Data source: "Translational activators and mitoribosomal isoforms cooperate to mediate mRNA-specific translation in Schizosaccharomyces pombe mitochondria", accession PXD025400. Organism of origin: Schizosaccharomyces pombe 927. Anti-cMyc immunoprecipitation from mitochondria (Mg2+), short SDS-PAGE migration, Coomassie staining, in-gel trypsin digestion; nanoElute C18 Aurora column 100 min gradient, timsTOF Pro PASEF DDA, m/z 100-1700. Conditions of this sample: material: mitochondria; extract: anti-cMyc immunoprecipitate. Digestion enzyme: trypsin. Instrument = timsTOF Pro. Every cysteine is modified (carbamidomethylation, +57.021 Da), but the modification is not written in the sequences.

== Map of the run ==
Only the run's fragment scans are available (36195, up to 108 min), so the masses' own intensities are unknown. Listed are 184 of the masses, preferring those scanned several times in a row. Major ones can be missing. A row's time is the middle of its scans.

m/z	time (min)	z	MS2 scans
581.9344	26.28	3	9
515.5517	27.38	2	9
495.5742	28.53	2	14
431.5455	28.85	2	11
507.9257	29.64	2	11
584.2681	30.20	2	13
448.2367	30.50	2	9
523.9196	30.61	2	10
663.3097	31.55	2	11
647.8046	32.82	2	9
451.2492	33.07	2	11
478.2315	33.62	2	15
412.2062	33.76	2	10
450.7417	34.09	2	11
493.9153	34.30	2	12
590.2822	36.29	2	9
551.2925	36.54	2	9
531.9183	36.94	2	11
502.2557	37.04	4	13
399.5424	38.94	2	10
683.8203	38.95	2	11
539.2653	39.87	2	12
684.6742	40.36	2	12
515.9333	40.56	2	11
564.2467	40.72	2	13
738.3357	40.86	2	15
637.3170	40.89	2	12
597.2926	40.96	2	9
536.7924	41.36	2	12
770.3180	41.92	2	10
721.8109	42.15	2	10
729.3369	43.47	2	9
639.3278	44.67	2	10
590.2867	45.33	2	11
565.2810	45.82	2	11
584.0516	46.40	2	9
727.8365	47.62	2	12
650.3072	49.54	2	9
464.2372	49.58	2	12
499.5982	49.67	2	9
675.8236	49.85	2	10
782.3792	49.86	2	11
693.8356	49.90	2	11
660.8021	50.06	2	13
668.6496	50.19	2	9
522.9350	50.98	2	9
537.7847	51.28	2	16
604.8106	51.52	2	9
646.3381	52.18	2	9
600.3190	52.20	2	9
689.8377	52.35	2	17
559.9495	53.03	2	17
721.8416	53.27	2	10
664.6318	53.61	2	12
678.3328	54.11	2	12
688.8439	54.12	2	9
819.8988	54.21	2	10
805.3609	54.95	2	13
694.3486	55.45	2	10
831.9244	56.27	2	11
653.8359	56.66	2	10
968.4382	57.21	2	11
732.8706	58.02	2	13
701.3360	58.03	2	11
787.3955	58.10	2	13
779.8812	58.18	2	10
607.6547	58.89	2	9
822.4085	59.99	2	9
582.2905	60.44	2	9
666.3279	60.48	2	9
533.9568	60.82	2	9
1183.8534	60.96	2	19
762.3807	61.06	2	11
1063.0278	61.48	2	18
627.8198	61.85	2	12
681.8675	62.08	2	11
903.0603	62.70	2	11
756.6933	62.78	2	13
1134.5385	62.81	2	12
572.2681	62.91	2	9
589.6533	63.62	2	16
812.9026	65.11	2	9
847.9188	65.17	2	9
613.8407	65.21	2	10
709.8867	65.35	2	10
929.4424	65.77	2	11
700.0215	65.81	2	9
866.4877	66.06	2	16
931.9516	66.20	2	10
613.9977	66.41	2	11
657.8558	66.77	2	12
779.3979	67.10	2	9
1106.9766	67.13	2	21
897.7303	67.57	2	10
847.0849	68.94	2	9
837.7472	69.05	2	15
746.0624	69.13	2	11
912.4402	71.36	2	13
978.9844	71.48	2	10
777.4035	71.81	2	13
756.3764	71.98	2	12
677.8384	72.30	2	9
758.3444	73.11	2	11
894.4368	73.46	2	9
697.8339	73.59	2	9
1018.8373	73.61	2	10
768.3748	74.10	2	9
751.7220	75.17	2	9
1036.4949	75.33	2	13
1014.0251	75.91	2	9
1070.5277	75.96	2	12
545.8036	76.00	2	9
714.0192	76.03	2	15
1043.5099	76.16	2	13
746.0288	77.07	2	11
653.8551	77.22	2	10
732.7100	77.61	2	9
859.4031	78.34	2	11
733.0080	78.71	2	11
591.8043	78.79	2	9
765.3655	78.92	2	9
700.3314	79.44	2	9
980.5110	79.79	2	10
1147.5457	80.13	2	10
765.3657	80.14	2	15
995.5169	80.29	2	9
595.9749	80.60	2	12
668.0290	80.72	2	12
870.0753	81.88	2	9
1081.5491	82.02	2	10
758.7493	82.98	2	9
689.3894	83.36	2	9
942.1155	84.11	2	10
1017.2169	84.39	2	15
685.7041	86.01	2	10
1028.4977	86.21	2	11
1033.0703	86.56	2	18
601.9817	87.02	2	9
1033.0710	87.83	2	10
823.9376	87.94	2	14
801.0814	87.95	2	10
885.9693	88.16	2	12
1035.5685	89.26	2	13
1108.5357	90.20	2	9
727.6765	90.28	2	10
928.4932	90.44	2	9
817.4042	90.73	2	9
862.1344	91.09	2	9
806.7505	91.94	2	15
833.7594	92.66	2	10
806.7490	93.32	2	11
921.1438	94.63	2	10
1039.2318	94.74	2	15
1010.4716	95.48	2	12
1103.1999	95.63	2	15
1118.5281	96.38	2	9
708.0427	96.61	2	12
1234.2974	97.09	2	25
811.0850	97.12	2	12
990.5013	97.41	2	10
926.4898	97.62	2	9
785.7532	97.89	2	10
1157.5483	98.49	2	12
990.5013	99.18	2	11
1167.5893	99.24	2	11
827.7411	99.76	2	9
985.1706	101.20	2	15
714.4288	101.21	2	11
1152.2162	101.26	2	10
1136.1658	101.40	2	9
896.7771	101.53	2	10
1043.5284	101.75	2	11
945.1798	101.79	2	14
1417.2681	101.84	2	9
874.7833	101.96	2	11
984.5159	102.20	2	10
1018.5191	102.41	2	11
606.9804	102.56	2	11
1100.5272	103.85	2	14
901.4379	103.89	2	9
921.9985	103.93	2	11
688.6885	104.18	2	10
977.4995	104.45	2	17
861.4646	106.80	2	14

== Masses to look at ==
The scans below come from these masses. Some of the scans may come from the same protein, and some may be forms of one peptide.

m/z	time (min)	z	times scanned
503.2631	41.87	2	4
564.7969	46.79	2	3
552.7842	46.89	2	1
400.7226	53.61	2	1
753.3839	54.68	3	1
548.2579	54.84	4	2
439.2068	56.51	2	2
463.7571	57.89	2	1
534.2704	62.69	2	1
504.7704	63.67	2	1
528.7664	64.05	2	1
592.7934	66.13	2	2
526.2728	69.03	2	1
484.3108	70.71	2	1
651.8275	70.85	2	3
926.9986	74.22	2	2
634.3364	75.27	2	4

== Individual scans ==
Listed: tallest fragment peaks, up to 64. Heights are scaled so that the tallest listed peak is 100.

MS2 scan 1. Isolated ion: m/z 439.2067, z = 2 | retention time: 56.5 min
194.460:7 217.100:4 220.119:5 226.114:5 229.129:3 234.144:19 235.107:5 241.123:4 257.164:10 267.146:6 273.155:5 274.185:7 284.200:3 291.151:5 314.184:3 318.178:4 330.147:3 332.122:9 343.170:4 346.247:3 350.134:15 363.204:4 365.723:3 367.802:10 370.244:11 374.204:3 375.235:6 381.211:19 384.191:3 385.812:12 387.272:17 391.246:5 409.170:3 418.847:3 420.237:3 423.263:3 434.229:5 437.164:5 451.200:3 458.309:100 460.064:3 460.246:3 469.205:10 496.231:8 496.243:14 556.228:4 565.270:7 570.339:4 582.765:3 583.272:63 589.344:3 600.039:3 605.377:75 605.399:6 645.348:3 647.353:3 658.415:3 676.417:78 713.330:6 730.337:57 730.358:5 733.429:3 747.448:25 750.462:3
Proposed peptide: FFSDFSK
Confidence: almost certain
Source protein: Putative cell signaling protein (SPAC32A11.02c, Q10327)
Peak labels: 234.144 (y2), 267.146 (a2), 332.122 (int(FSD-H2O)), 350.134 (int(FSD)), 363.204 (y3-H2O), 381.211 (y3), 437.164 (int(SDFS)), 496.243 (y4), 583.272 (y5), 730.337 (y6)
Another precursor seems to contribute: EAAFAIVR/2 at m/z 438.75, with 274.185 (y2), 387.272 (y3), 458.309 (y4), 605.377 (y5), 676.417 (y6), 747.448 (y7)

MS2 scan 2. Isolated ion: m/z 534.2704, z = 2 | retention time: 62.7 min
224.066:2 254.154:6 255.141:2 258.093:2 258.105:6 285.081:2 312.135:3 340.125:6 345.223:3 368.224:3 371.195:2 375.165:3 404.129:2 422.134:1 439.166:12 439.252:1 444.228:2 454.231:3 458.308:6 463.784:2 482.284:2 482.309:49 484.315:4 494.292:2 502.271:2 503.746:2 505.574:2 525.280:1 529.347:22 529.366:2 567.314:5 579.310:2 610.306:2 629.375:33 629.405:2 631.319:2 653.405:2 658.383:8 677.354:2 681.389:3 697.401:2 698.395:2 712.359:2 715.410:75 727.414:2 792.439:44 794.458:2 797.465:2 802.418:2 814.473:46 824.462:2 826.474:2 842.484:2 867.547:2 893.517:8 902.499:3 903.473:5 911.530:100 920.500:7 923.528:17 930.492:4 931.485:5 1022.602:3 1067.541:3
Proposed peptide: M(ox)QYFPIPR
Confidence: almost certain
Source protein: Putative cell signaling protein (SPAC32A11.02c, Q10327)
Peak labels: 255.141 (y2-NH3), 258.093 (b2-H2O), 368.224 (y3-NH3), 375.165 (b3-CH4SO), 422.134 (b3-NH3), 439.166 (b3), 482.309 (y4), 502.271 (precursor-CH4SO 2+), 629.375 (y5), 792.439 (y6), 903.473 (y7-NH3), 920.500 (y7), 1067.541 (precursor)

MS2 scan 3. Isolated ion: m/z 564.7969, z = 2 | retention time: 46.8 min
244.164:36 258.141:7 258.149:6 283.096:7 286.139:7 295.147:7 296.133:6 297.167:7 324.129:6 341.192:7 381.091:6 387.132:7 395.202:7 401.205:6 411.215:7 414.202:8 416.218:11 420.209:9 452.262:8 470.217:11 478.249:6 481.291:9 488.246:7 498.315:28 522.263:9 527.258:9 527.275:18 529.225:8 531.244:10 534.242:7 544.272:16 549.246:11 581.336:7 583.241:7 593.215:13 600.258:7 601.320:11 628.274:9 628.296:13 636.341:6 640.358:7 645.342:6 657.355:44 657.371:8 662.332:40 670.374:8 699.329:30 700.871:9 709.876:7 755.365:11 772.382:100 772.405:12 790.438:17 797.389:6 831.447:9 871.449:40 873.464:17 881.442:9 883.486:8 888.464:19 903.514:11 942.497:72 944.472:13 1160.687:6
Proposed peptide: SVAVDLQGDPK
Confidence: almost certain
Source protein: Putative cell signaling protein (SPAC32A11.02c, Q10327)
Peak labels: 244.164 (y2), 258.141 (b3), 286.139 (int(AVD)), 416.218 (y4), 544.272 (y5), 657.355 (y6), 755.365 (y7-NH3), 772.382 (y7), 871.449 (y8), 942.497 (y9)

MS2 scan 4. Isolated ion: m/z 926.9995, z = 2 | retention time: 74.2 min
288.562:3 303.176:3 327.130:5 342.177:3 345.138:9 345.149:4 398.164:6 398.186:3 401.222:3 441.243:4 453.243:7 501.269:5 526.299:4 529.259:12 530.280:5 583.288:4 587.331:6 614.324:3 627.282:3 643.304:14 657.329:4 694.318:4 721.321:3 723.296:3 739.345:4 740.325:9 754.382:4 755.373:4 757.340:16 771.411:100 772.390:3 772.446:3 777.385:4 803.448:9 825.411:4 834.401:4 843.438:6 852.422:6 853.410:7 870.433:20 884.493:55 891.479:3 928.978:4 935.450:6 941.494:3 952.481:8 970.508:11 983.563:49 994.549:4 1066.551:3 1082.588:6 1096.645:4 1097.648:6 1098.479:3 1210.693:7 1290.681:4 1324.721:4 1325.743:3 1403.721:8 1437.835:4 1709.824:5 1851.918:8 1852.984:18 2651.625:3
Proposed peptide: ENTALNNIVLPSGNLQR
Confidence: almost certain
Source protein: Putative cell signaling protein (SPAC32A11.02c, Q10327)
Peak labels: 303.176 (y2), 327.130 (b3-H2O), 342.177 (int(LNN)), 345.138 (b3), 398.164 (b4-H2O), 441.243 (int(NNIV)), 501.269 (a5), 529.259 (b5), 587.331 (y5), 643.304 (b6), 657.329 (y6-NH3), 739.345 (b7-H2O), 740.325 (b7-NH3), 754.382 (y7-NH3), 757.340 (b7), 771.411 (y7), 852.422 (b8-H2O), 853.410 (b8-NH3), 870.433 (b8), 884.493 (y8), 952.481 (b9-NH3), 983.563 (y9), 1082.588 (b10), 1096.645 (y10), 1210.693 (y11), 1324.721 (y12), 1437.835 (y13), 1852.984 (precursor)

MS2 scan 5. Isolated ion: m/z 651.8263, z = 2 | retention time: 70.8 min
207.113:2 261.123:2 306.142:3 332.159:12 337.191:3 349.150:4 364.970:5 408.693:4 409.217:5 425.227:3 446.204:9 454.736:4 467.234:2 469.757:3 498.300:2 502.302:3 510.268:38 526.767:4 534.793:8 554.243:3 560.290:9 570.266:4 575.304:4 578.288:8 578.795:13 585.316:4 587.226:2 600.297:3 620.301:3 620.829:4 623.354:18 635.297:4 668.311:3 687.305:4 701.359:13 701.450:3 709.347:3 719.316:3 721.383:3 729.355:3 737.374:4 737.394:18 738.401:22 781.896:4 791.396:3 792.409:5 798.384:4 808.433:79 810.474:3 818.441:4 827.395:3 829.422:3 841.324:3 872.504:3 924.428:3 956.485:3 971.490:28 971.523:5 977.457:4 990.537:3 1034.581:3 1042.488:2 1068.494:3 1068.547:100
Proposed peptide: FSPYANITSFR
Confidence: almost certain
Source protein: Putative cell signaling protein (SPAC32A11.02c, Q10327)
Peak labels: 207.113 (a2), 261.123 (int(PY)), 332.159 (b3), 349.150 (int(YAN)), 409.217 (y3), 446.204 (int(PYAN)), 510.268 (y4), 578.288 (y10 2+), 623.354 (y5), 737.394 (y6), 791.396 (y7-NH3), 808.433 (y7), 971.490 (y8), 1068.547 (y9)

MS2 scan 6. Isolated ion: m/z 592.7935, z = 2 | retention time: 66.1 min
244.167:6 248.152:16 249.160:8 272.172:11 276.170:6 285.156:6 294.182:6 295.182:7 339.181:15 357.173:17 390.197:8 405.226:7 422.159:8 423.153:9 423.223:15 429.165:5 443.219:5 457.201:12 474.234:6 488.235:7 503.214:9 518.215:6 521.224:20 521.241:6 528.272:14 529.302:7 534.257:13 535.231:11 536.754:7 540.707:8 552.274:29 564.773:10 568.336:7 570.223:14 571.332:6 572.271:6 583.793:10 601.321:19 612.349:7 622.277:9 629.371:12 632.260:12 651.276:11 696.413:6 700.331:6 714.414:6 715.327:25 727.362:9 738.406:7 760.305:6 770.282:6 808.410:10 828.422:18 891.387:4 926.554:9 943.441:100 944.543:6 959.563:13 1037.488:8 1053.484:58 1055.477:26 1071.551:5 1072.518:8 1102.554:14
Proposed peptide: LQDLYEEFK
Confidence: almost certain
Source protein: Putative cell signaling protein (SPAC32A11.02c, Q10327)
Peak labels: 276.170 (y2-H2O), 294.182 (y2), 357.173 (b3), 422.159 (int(YEE)), 423.223 (y3), 521.224 (int(DLYE)), 534.257 (y4-H2O), 535.231 (y4-NH3), 552.274 (y4), 583.793 (precursor-H2O 2+), 715.327 (y5), 828.422 (y6), 943.441 (y7), 1053.484 (y8-H2O)

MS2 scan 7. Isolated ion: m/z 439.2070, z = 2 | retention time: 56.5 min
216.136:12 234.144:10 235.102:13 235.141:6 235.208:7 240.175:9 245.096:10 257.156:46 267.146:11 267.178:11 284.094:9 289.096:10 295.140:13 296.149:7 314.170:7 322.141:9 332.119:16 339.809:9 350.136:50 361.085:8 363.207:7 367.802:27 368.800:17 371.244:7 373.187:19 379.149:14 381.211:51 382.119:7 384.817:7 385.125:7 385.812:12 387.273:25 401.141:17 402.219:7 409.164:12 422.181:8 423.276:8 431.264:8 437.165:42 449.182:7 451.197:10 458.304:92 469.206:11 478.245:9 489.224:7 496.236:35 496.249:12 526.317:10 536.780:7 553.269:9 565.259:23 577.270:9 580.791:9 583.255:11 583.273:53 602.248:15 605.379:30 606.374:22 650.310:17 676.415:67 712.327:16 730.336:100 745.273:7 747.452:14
Same precursor as scan 1 and at about the same time. Shared peaks include that scan's y2, y3, y4, y5 and y6.
Proposed peptide: FFSDFSK
Confidence: almost certain
Source protein: Putative cell signaling protein (SPAC32A11.02c, Q10327)
Peak labels: 216.136 (y2-H2O), 234.144 (y2), 267.146 (a2), 295.140 (b2), 363.207 (y3-H2O), 381.211 (y3), 437.165 (int(SDFS)), 496.236 (y4), 565.259 (y5-H2O), 583.273 (y5), 712.327 (y6-H2O), 730.336 (y6)

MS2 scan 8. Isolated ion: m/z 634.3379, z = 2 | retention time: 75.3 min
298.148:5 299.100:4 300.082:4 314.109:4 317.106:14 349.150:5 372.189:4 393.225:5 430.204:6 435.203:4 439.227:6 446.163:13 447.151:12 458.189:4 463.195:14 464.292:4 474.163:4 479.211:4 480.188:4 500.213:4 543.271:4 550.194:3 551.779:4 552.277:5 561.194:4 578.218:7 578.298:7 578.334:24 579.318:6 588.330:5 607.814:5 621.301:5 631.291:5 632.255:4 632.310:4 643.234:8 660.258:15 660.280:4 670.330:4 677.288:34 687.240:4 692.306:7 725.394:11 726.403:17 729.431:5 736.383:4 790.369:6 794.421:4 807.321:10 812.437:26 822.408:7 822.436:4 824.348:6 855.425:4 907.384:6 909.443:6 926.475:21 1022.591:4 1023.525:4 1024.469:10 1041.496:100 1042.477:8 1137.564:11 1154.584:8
Proposed peptide: LIDNSFNVFAK
Confidence: almost certain
Source protein: Putative cell signaling protein (SPAC32A11.02c, Q10327)
Peak labels: 349.150 (int(NSF)), 439.227 (b4-NH3), 463.195 (int(NSFN)), 464.292 (y4), 543.271 (b5), 578.334 (y5), 725.394 (y6), 794.421 (y7-H2O), 812.437 (y7), 909.443 (y8-NH3), 926.475 (y8), 1024.469 (y9-NH3), 1041.496 (y9), 1137.564 (y10-NH3), 1154.584 (y10)

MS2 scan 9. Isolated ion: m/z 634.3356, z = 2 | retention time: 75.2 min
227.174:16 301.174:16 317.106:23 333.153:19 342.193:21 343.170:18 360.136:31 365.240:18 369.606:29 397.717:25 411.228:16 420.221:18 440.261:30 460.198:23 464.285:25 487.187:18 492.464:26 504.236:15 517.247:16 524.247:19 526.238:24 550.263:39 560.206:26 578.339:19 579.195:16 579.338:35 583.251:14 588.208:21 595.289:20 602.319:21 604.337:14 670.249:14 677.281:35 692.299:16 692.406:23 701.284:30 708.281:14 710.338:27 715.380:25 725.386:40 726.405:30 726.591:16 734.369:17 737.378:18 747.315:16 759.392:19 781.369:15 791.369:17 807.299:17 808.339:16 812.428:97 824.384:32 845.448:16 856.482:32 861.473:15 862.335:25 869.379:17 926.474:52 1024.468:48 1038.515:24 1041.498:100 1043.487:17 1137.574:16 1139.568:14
Same precursor as scan 8 and at about the same time. Shared peaks include scan 8's y4, y5, y6, y7, y8 and y9.
Proposed peptide: LIDNSFNVFAK
Confidence: almost certain
Source protein: Putative cell signaling protein (SPAC32A11.02c, Q10327)
Peak labels: 227.174 (b2), 317.106 (int(DNS)), 397.717 (y7-H2O 2+), 464.285 (y4), 578.339 (y5), 725.386 (y6), 812.428 (y7), 926.474 (y8), 1024.468 (y9-NH3), 1041.498 (y9), 1137.574 (y10-NH3)

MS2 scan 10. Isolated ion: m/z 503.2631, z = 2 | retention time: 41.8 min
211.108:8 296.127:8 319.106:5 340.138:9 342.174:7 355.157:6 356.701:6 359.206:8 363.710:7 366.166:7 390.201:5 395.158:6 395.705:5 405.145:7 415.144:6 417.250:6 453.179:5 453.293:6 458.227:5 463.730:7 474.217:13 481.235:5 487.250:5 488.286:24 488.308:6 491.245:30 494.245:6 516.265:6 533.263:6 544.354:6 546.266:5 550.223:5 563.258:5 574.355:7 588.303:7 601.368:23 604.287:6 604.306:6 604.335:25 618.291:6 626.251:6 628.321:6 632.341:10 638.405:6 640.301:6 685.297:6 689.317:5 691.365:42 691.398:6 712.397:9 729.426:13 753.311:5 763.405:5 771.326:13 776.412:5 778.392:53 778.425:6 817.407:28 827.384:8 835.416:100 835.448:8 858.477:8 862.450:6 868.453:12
Proposed peptide: GLGSSLTDGAK
Confidence: almost certain
Source protein: Putative cell signaling protein (SPAC32A11.02c, Q10327)
Peak labels: 390.201 (y4), 474.217 (y5-NH3), 491.245 (y5), 604.335 (y6), 691.365 (y7), 778.392 (y8), 817.407 (y9-H2O), 835.416 (y9)

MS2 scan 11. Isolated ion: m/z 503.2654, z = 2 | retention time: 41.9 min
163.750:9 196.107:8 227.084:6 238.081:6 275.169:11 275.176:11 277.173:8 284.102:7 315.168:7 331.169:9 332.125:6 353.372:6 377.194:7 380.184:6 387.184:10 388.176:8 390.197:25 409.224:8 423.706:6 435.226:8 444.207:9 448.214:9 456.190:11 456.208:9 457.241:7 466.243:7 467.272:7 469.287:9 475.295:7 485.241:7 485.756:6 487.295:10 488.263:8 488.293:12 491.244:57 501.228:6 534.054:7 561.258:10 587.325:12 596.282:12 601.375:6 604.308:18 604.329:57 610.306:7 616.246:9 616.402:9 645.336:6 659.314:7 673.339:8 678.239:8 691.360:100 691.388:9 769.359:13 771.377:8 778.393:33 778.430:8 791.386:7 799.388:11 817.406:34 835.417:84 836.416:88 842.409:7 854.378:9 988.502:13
The same precursor as scan 10 and at about the same time. The peaks in common include scan 10's y4, y5, y6, y7, y8 and y9.
Proposed peptide: GLGSSLTDGAK
Confidence: almost certain
Source protein: Putative cell signaling protein (SPAC32A11.02c, Q10327)
Peak labels: 275.169 (y3), 315.168 (b4), 387.184 (int(LTDG)), 390.197 (y4), 466.243 (y10-NH3 2+), 491.244 (y5), 604.329 (y6), 691.360 (y7), 778.393 (y8), 817.406 (y9-H2O), 835.417 (y9), 836.416 (y9 isotope)

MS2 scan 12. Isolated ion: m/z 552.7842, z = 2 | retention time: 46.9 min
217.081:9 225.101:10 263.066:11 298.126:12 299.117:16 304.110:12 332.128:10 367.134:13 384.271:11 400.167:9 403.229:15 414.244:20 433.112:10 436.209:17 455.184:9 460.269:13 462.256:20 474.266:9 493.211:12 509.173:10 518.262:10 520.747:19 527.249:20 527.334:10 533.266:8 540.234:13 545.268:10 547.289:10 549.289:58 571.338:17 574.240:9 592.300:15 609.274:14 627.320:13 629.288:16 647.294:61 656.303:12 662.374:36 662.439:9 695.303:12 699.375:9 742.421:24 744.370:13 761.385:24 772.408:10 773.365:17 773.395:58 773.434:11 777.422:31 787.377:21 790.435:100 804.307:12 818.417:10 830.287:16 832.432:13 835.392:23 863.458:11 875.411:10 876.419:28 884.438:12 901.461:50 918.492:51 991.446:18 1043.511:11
Proposed peptide: WQQLSSEVK
Confidence: highly likely
Source protein: Putative cell signaling protein (SPAC32A11.02c, Q10327)
Peak labels: 462.256 (y4), 549.289 (y5), 662.374 (y6), 790.435 (y7), 901.461 (y8-NH3), 918.492 (y8)

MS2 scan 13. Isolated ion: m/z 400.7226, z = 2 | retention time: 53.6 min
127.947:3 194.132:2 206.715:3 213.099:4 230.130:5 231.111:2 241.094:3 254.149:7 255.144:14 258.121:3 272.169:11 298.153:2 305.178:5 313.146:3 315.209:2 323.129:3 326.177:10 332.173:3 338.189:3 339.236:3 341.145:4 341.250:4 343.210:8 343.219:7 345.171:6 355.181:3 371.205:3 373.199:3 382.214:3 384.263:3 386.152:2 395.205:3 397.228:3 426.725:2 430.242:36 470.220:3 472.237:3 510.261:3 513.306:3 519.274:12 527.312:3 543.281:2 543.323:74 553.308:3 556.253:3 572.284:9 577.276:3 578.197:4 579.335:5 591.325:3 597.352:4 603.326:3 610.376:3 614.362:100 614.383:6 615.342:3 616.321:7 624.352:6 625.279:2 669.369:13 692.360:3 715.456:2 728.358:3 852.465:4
Proposed peptide: WALSAPR
Confidence: almost certain
Source protein: GPI-anchored wall transfer protein 1 (gwt1, Q9UTL4)
Peak labels: 230.130 (a2), 255.144 (y2-NH3), 258.121 (b2), 272.169 (y2), 326.177 (y3-NH3), 343.210 (y3), 371.205 (b3), 430.242 (y4), 543.323 (y5), 614.362 (y6)

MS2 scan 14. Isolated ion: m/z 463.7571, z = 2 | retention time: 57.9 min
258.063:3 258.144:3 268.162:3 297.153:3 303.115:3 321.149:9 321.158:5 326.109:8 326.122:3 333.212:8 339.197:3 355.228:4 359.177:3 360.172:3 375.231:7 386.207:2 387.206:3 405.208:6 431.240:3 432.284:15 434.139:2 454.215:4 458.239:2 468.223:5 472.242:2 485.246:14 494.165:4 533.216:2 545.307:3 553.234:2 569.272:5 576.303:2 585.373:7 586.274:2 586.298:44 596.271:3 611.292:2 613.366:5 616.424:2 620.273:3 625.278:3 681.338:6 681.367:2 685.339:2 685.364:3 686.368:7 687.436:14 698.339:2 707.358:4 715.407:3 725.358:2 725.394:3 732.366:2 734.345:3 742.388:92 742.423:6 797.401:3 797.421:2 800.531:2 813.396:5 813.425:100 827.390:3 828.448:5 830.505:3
Proposed peptide: IAGVTFYR
Confidence: almost certain
Source protein: GPI-anchored wall transfer protein 1 (gwt1, Q9UTL4)
Peak labels: 258.144 (int(GVT)), 321.158 (y2-NH3), 468.223 (y3-NH3), 485.246 (y3), 569.272 (y4-NH3), 586.298 (y4), 685.364 (y5), 725.358 (y6-NH3), 742.388 (y6), 813.425 (y7)

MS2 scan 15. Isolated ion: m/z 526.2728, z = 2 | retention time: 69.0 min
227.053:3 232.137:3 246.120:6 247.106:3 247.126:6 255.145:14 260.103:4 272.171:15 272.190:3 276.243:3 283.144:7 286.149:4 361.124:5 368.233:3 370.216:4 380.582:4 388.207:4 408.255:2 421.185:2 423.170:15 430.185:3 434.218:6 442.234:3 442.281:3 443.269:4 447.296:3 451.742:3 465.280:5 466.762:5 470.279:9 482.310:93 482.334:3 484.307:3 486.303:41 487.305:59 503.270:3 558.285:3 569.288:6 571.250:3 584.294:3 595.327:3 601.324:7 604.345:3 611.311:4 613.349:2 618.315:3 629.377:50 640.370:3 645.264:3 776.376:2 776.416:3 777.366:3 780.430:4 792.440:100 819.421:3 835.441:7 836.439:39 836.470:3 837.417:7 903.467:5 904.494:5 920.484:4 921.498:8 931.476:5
Against scan 2, the neutral mass is about 16.00 Da lighter. The peaks in common include that scan's y4, y5, y6 and y7. Moved by the same mass: that scan's b3 to 423.170.
Proposed peptide: MQYFPIPR
Confidence: almost certain
Source protein: Putative cell signaling protein (SPAC32A11.02c, Q10327)
Peak labels: 255.145 (y2-NH3), 260.103 (b2), 272.171 (y2), 368.233 (y3-NH3), 388.207 (y6-NH3 2+), 423.170 (b3), 465.280 (y4-NH3), 482.310 (y4), 629.377 (y5), 792.440 (y6), 903.467 (y7-NH3), 920.484 (y7)

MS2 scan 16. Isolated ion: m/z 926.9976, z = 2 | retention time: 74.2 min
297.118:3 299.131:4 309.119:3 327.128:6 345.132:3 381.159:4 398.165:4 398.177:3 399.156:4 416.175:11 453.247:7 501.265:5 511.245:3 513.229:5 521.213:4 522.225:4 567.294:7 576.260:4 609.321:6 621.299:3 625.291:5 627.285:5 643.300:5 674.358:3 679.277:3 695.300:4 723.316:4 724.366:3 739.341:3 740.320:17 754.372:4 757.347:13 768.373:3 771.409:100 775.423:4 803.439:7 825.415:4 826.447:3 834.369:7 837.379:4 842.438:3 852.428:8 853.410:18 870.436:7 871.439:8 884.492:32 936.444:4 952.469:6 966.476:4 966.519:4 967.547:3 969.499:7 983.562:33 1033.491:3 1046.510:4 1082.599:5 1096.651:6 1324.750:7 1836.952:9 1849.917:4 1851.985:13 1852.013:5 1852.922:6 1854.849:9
Same precursor as scan 4 and at about the same time. Shared peaks include scan 4's b6, b7, b8, b10, y7, y8, y9 and y10.
Proposed peptide: ENTALNNIVLPSGNLQR
Confidence: almost certain
Source protein: Putative cell signaling protein (SPAC32A11.02c, Q10327)
Peak labels: 327.128 (b3-H2O), 398.165 (b4-H2O), 399.156 (b4-NH3), 416.175 (b4), 511.245 (b5-H2O), 625.291 (b6-H2O), 643.300 (b6), 674.358 (y6), 739.341 (b7-H2O), 740.320 (b7-NH3), 754.372 (y7-NH3), 757.347 (b7), 771.409 (y7), 842.438 (a8), 852.428 (b8-H2O), 853.410 (b8-NH3), 870.436 (b8), 884.492 (y8), 952.469 (b9-NH3), 966.519 (y9-NH3), 969.499 (b9), 983.562 (y9), 1082.599 (b10), 1096.651 (y10), 1324.750 (y12)

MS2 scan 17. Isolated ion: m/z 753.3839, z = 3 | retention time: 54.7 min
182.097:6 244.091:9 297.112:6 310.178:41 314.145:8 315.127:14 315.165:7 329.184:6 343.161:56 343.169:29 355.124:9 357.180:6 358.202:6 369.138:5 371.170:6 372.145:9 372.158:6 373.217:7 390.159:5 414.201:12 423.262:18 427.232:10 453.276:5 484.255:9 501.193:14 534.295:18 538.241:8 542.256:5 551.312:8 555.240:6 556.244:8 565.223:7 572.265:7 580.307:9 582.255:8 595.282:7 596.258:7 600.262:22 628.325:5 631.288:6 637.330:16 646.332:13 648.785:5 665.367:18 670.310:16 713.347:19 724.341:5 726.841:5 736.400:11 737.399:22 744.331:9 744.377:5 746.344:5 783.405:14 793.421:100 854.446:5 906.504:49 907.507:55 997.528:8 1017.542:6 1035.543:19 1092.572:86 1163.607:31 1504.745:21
Proposed peptide: no peptide assigned
Some peaks fit a peptide that may have been co-isolated: VDQAGELGANQIYK/2 at m/z 753.38, with 310.178 (y2), 343.161 (b3), 414.201 (b4), 423.262 (y3), 600.262 (b6), 713.347 (b7), 736.400 (y6), 793.421 (y7), 906.504 (y8), 1035.543 (y9), 1092.572 (y10), 1163.607 (y11)

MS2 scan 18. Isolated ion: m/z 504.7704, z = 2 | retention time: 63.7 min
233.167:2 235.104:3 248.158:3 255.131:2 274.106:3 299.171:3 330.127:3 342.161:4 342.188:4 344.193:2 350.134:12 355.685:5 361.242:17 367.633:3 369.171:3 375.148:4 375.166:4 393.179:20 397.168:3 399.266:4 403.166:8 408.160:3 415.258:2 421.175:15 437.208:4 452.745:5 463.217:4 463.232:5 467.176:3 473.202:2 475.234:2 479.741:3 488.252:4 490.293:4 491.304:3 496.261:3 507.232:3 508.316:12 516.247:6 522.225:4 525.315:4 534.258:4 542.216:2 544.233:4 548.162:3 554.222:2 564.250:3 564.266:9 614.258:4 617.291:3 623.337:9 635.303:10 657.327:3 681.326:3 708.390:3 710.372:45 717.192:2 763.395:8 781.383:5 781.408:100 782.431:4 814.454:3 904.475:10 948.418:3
Proposed peptide: NIASDFLTK
Confidence: almost certain
Source protein: Syntaxin ufe1 (ufe1, O94531)
Peak labels: 248.158 (y2), 299.171 (b3), 350.134 (int(SDF)), 355.685 (y6 2+), 361.242 (y3), 369.171 (b4-NH3), 463.217 (int(SDFL)), 490.293 (y4-H2O), 496.261 (precursor-NH3 2+), 508.316 (y4), 623.337 (y5), 710.372 (y6), 763.395 (y7-H2O), 781.408 (y7)

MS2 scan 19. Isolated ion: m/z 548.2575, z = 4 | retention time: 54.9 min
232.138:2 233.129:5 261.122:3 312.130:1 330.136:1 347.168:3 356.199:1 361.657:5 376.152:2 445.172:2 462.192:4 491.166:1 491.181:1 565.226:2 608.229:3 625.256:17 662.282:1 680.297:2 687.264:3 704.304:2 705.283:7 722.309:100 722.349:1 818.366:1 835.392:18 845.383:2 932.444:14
Proposed peptide: unidentified
Some peaks fit a peptide that may have been co-isolated: YPIPYDDGR/2 at m/z 548.26, with 232.138 (y2), 261.122 (b2), 347.168 (y3), 462.192 (y4), 625.256 (y5), 722.309 (y6), 835.392 (y7), 932.444 (y8)

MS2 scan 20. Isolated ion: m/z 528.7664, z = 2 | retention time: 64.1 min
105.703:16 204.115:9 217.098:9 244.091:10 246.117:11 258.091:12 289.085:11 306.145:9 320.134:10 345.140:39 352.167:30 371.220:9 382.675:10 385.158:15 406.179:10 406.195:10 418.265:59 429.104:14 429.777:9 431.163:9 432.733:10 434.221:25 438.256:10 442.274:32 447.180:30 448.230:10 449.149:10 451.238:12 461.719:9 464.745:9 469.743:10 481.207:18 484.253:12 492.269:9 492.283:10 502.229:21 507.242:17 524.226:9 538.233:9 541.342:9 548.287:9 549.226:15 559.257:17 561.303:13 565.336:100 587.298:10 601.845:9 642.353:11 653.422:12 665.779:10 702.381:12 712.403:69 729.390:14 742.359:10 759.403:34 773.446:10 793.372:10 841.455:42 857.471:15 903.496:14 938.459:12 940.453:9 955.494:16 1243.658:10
Proposed peptide: TNEFFGLTK
Confidence: highly likely
Source protein: Syntaxin ufe1 (ufe1, O94531)
Peak labels: 345.140 (b3), 352.167 (int(FFG)), 418.265 (y4), 481.207 (int(EFFG)), 538.233 (int(NEFF)), 565.336 (y5), 712.403 (y6), 841.455 (y7), 938.459 (y8-NH3), 955.494 (y8)

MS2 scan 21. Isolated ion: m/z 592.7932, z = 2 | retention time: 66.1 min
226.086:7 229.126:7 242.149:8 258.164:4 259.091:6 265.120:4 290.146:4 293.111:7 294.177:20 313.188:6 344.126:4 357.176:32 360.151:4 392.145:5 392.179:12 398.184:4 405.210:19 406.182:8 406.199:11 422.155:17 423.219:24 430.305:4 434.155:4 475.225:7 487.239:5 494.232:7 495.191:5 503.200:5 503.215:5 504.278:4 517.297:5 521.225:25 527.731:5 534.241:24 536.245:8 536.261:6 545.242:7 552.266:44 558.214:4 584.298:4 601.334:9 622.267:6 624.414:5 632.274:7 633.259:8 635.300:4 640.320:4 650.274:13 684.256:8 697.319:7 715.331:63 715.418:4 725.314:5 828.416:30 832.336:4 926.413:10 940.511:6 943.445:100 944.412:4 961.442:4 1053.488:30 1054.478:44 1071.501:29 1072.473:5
Same precursor as scan 6 and at about the same time. Shared peaks include scan 6's b3, y2, y3, y4, y5, y6 and y7.
Proposed peptide: LQDLYEEFK
Confidence: almost certain
Source protein: Putative cell signaling protein (SPAC32A11.02c, Q10327)
Peak labels: 242.149 (b2), 259.091 (int(EE)), 294.177 (y2), 357.176 (b3), 392.179 (int(DLY)), 405.210 (y3-H2O), 406.199 (y3-NH3), 422.155 (int(YEE)), 423.219 (y3), 521.225 (int(DLYE)), 527.731 (y8-NH3 2+), 536.261 (y8 2+), 552.266 (y4), 697.319 (y5-H2O), 715.331 (y5), 828.416 (y6), 926.413 (y7-NH3), 943.445 (y7), 1053.488 (y8-H2O), 1054.478 (y8-NH3), 1071.501 (y8)

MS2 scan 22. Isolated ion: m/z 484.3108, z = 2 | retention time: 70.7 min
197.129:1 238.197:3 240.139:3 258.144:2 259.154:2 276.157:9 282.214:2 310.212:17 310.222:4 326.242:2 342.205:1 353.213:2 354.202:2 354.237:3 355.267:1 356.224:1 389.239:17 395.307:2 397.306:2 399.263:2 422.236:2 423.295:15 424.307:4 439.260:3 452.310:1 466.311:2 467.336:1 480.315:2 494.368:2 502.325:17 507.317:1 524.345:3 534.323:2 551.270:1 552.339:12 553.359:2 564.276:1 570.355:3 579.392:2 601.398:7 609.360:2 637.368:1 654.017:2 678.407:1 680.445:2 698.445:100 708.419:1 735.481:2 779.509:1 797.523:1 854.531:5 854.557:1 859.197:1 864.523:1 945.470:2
Proposed peptide: LGVPVILEK
Confidence: almost certain
Source protein: Putative cell signaling protein (SPAC32A11.02c, Q10327)
Peak labels: 197.129 (int(VP)), 258.144 (y2-H2O), 276.157 (y2), 310.212 (int(PVI)), 389.239 (y3), 399.263 (y7 2+), 466.311 (b5), 502.325 (y4), 552.339 (int(PVILE)), 579.392 (b6), 601.398 (y5), 680.445 (y6-H2O), 698.445 (y6), 779.509 (y7-H2O), 797.523 (y7), 854.531 (y8)

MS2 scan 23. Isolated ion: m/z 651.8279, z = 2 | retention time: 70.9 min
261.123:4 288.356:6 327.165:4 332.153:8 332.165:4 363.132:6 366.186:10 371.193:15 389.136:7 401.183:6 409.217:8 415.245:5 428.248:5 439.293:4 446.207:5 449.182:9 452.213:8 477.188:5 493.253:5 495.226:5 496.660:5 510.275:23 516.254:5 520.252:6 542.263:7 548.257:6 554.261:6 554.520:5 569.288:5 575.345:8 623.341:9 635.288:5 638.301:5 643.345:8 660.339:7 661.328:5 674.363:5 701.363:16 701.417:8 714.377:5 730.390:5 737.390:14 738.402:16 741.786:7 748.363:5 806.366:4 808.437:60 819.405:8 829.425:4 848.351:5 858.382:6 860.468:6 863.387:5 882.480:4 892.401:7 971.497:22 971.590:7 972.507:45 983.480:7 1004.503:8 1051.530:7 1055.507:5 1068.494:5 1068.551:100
Same precursor as scan 5 and at about the same time. Recurring here: scan 5's b3, y3, y4, y5, y6, y7, y8 and y9.
Proposed peptide: FSPYANITSFR
Confidence: almost certain
Source protein: Putative cell signaling protein (SPAC32A11.02c, Q10327)
Peak labels: 261.123 (int(PY)), 332.165 (b3), 409.217 (y3), 446.207 (int(PYAN)), 495.226 (b4), 510.275 (y4), 548.257 (b5-H2O), 569.288 (y10-H2O 2+), 623.341 (y5), 660.339 (int(PYANIT)), 737.390 (y6), 808.437 (y7), 971.497 (y8), 1051.530 (y9-NH3), 1068.551 (y9)

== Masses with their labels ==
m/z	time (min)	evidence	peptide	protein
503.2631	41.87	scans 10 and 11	GLGSSLTDGAK	SPAC32A11.02c
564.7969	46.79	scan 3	SVAVDLQGDPK	SPAC32A11.02c
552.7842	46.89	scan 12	WQQLSSEVK	SPAC32A11.02c
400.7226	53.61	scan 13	WALSAPR	gwt1
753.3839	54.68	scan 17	unlabelled	-
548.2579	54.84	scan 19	unlabelled	-
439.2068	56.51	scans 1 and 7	FFSDFSK	SPAC32A11.02c
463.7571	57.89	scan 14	IAGVTFYR	gwt1
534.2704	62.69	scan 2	M(ox)QYFPIPR	SPAC32A11.02c
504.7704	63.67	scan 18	NIASDFLTK	ufe1
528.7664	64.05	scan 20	TNEFFGLTK	ufe1
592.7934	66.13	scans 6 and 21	LQDLYEEFK	SPAC32A11.02c
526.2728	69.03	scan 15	MQYFPIPR	SPAC32A11.02c
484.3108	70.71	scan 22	LGVPVILEK	SPAC32A11.02c
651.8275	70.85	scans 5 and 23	FSPYANITSFR	SPAC32A11.02c
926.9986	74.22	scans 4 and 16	ENTALNNIVLPSGNLQR	SPAC32A11.02c
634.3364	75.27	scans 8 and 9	LIDNSFNVFAK	SPAC32A11.02c

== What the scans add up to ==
- Scans 1, 2, 3, 4, 5, 6, 7, 8, 9, 10, 11, 12, 15, 16, 21, 22 and 23: 10 peptides of Putative cell signaling protein (SPAC32A11.02c, Q10327). These scans cover residues 42-52, 69-86, 226-245, 367-375, 422-438, 475-485 and 673-689 of its 851 residues.
- Scans 13 and 14: 2 peptides of GPI-anchored wall transfer protein 1 (gwt1, Q9UTL4). These scans cover residues 120-127 and 273-279 of its 459 residues.
- Scans 18 and 20: 2 peptides of Syntaxin ufe1 (ufe1, O94531). These scans cover residues 5-13 and 184-192 of its 319 residues.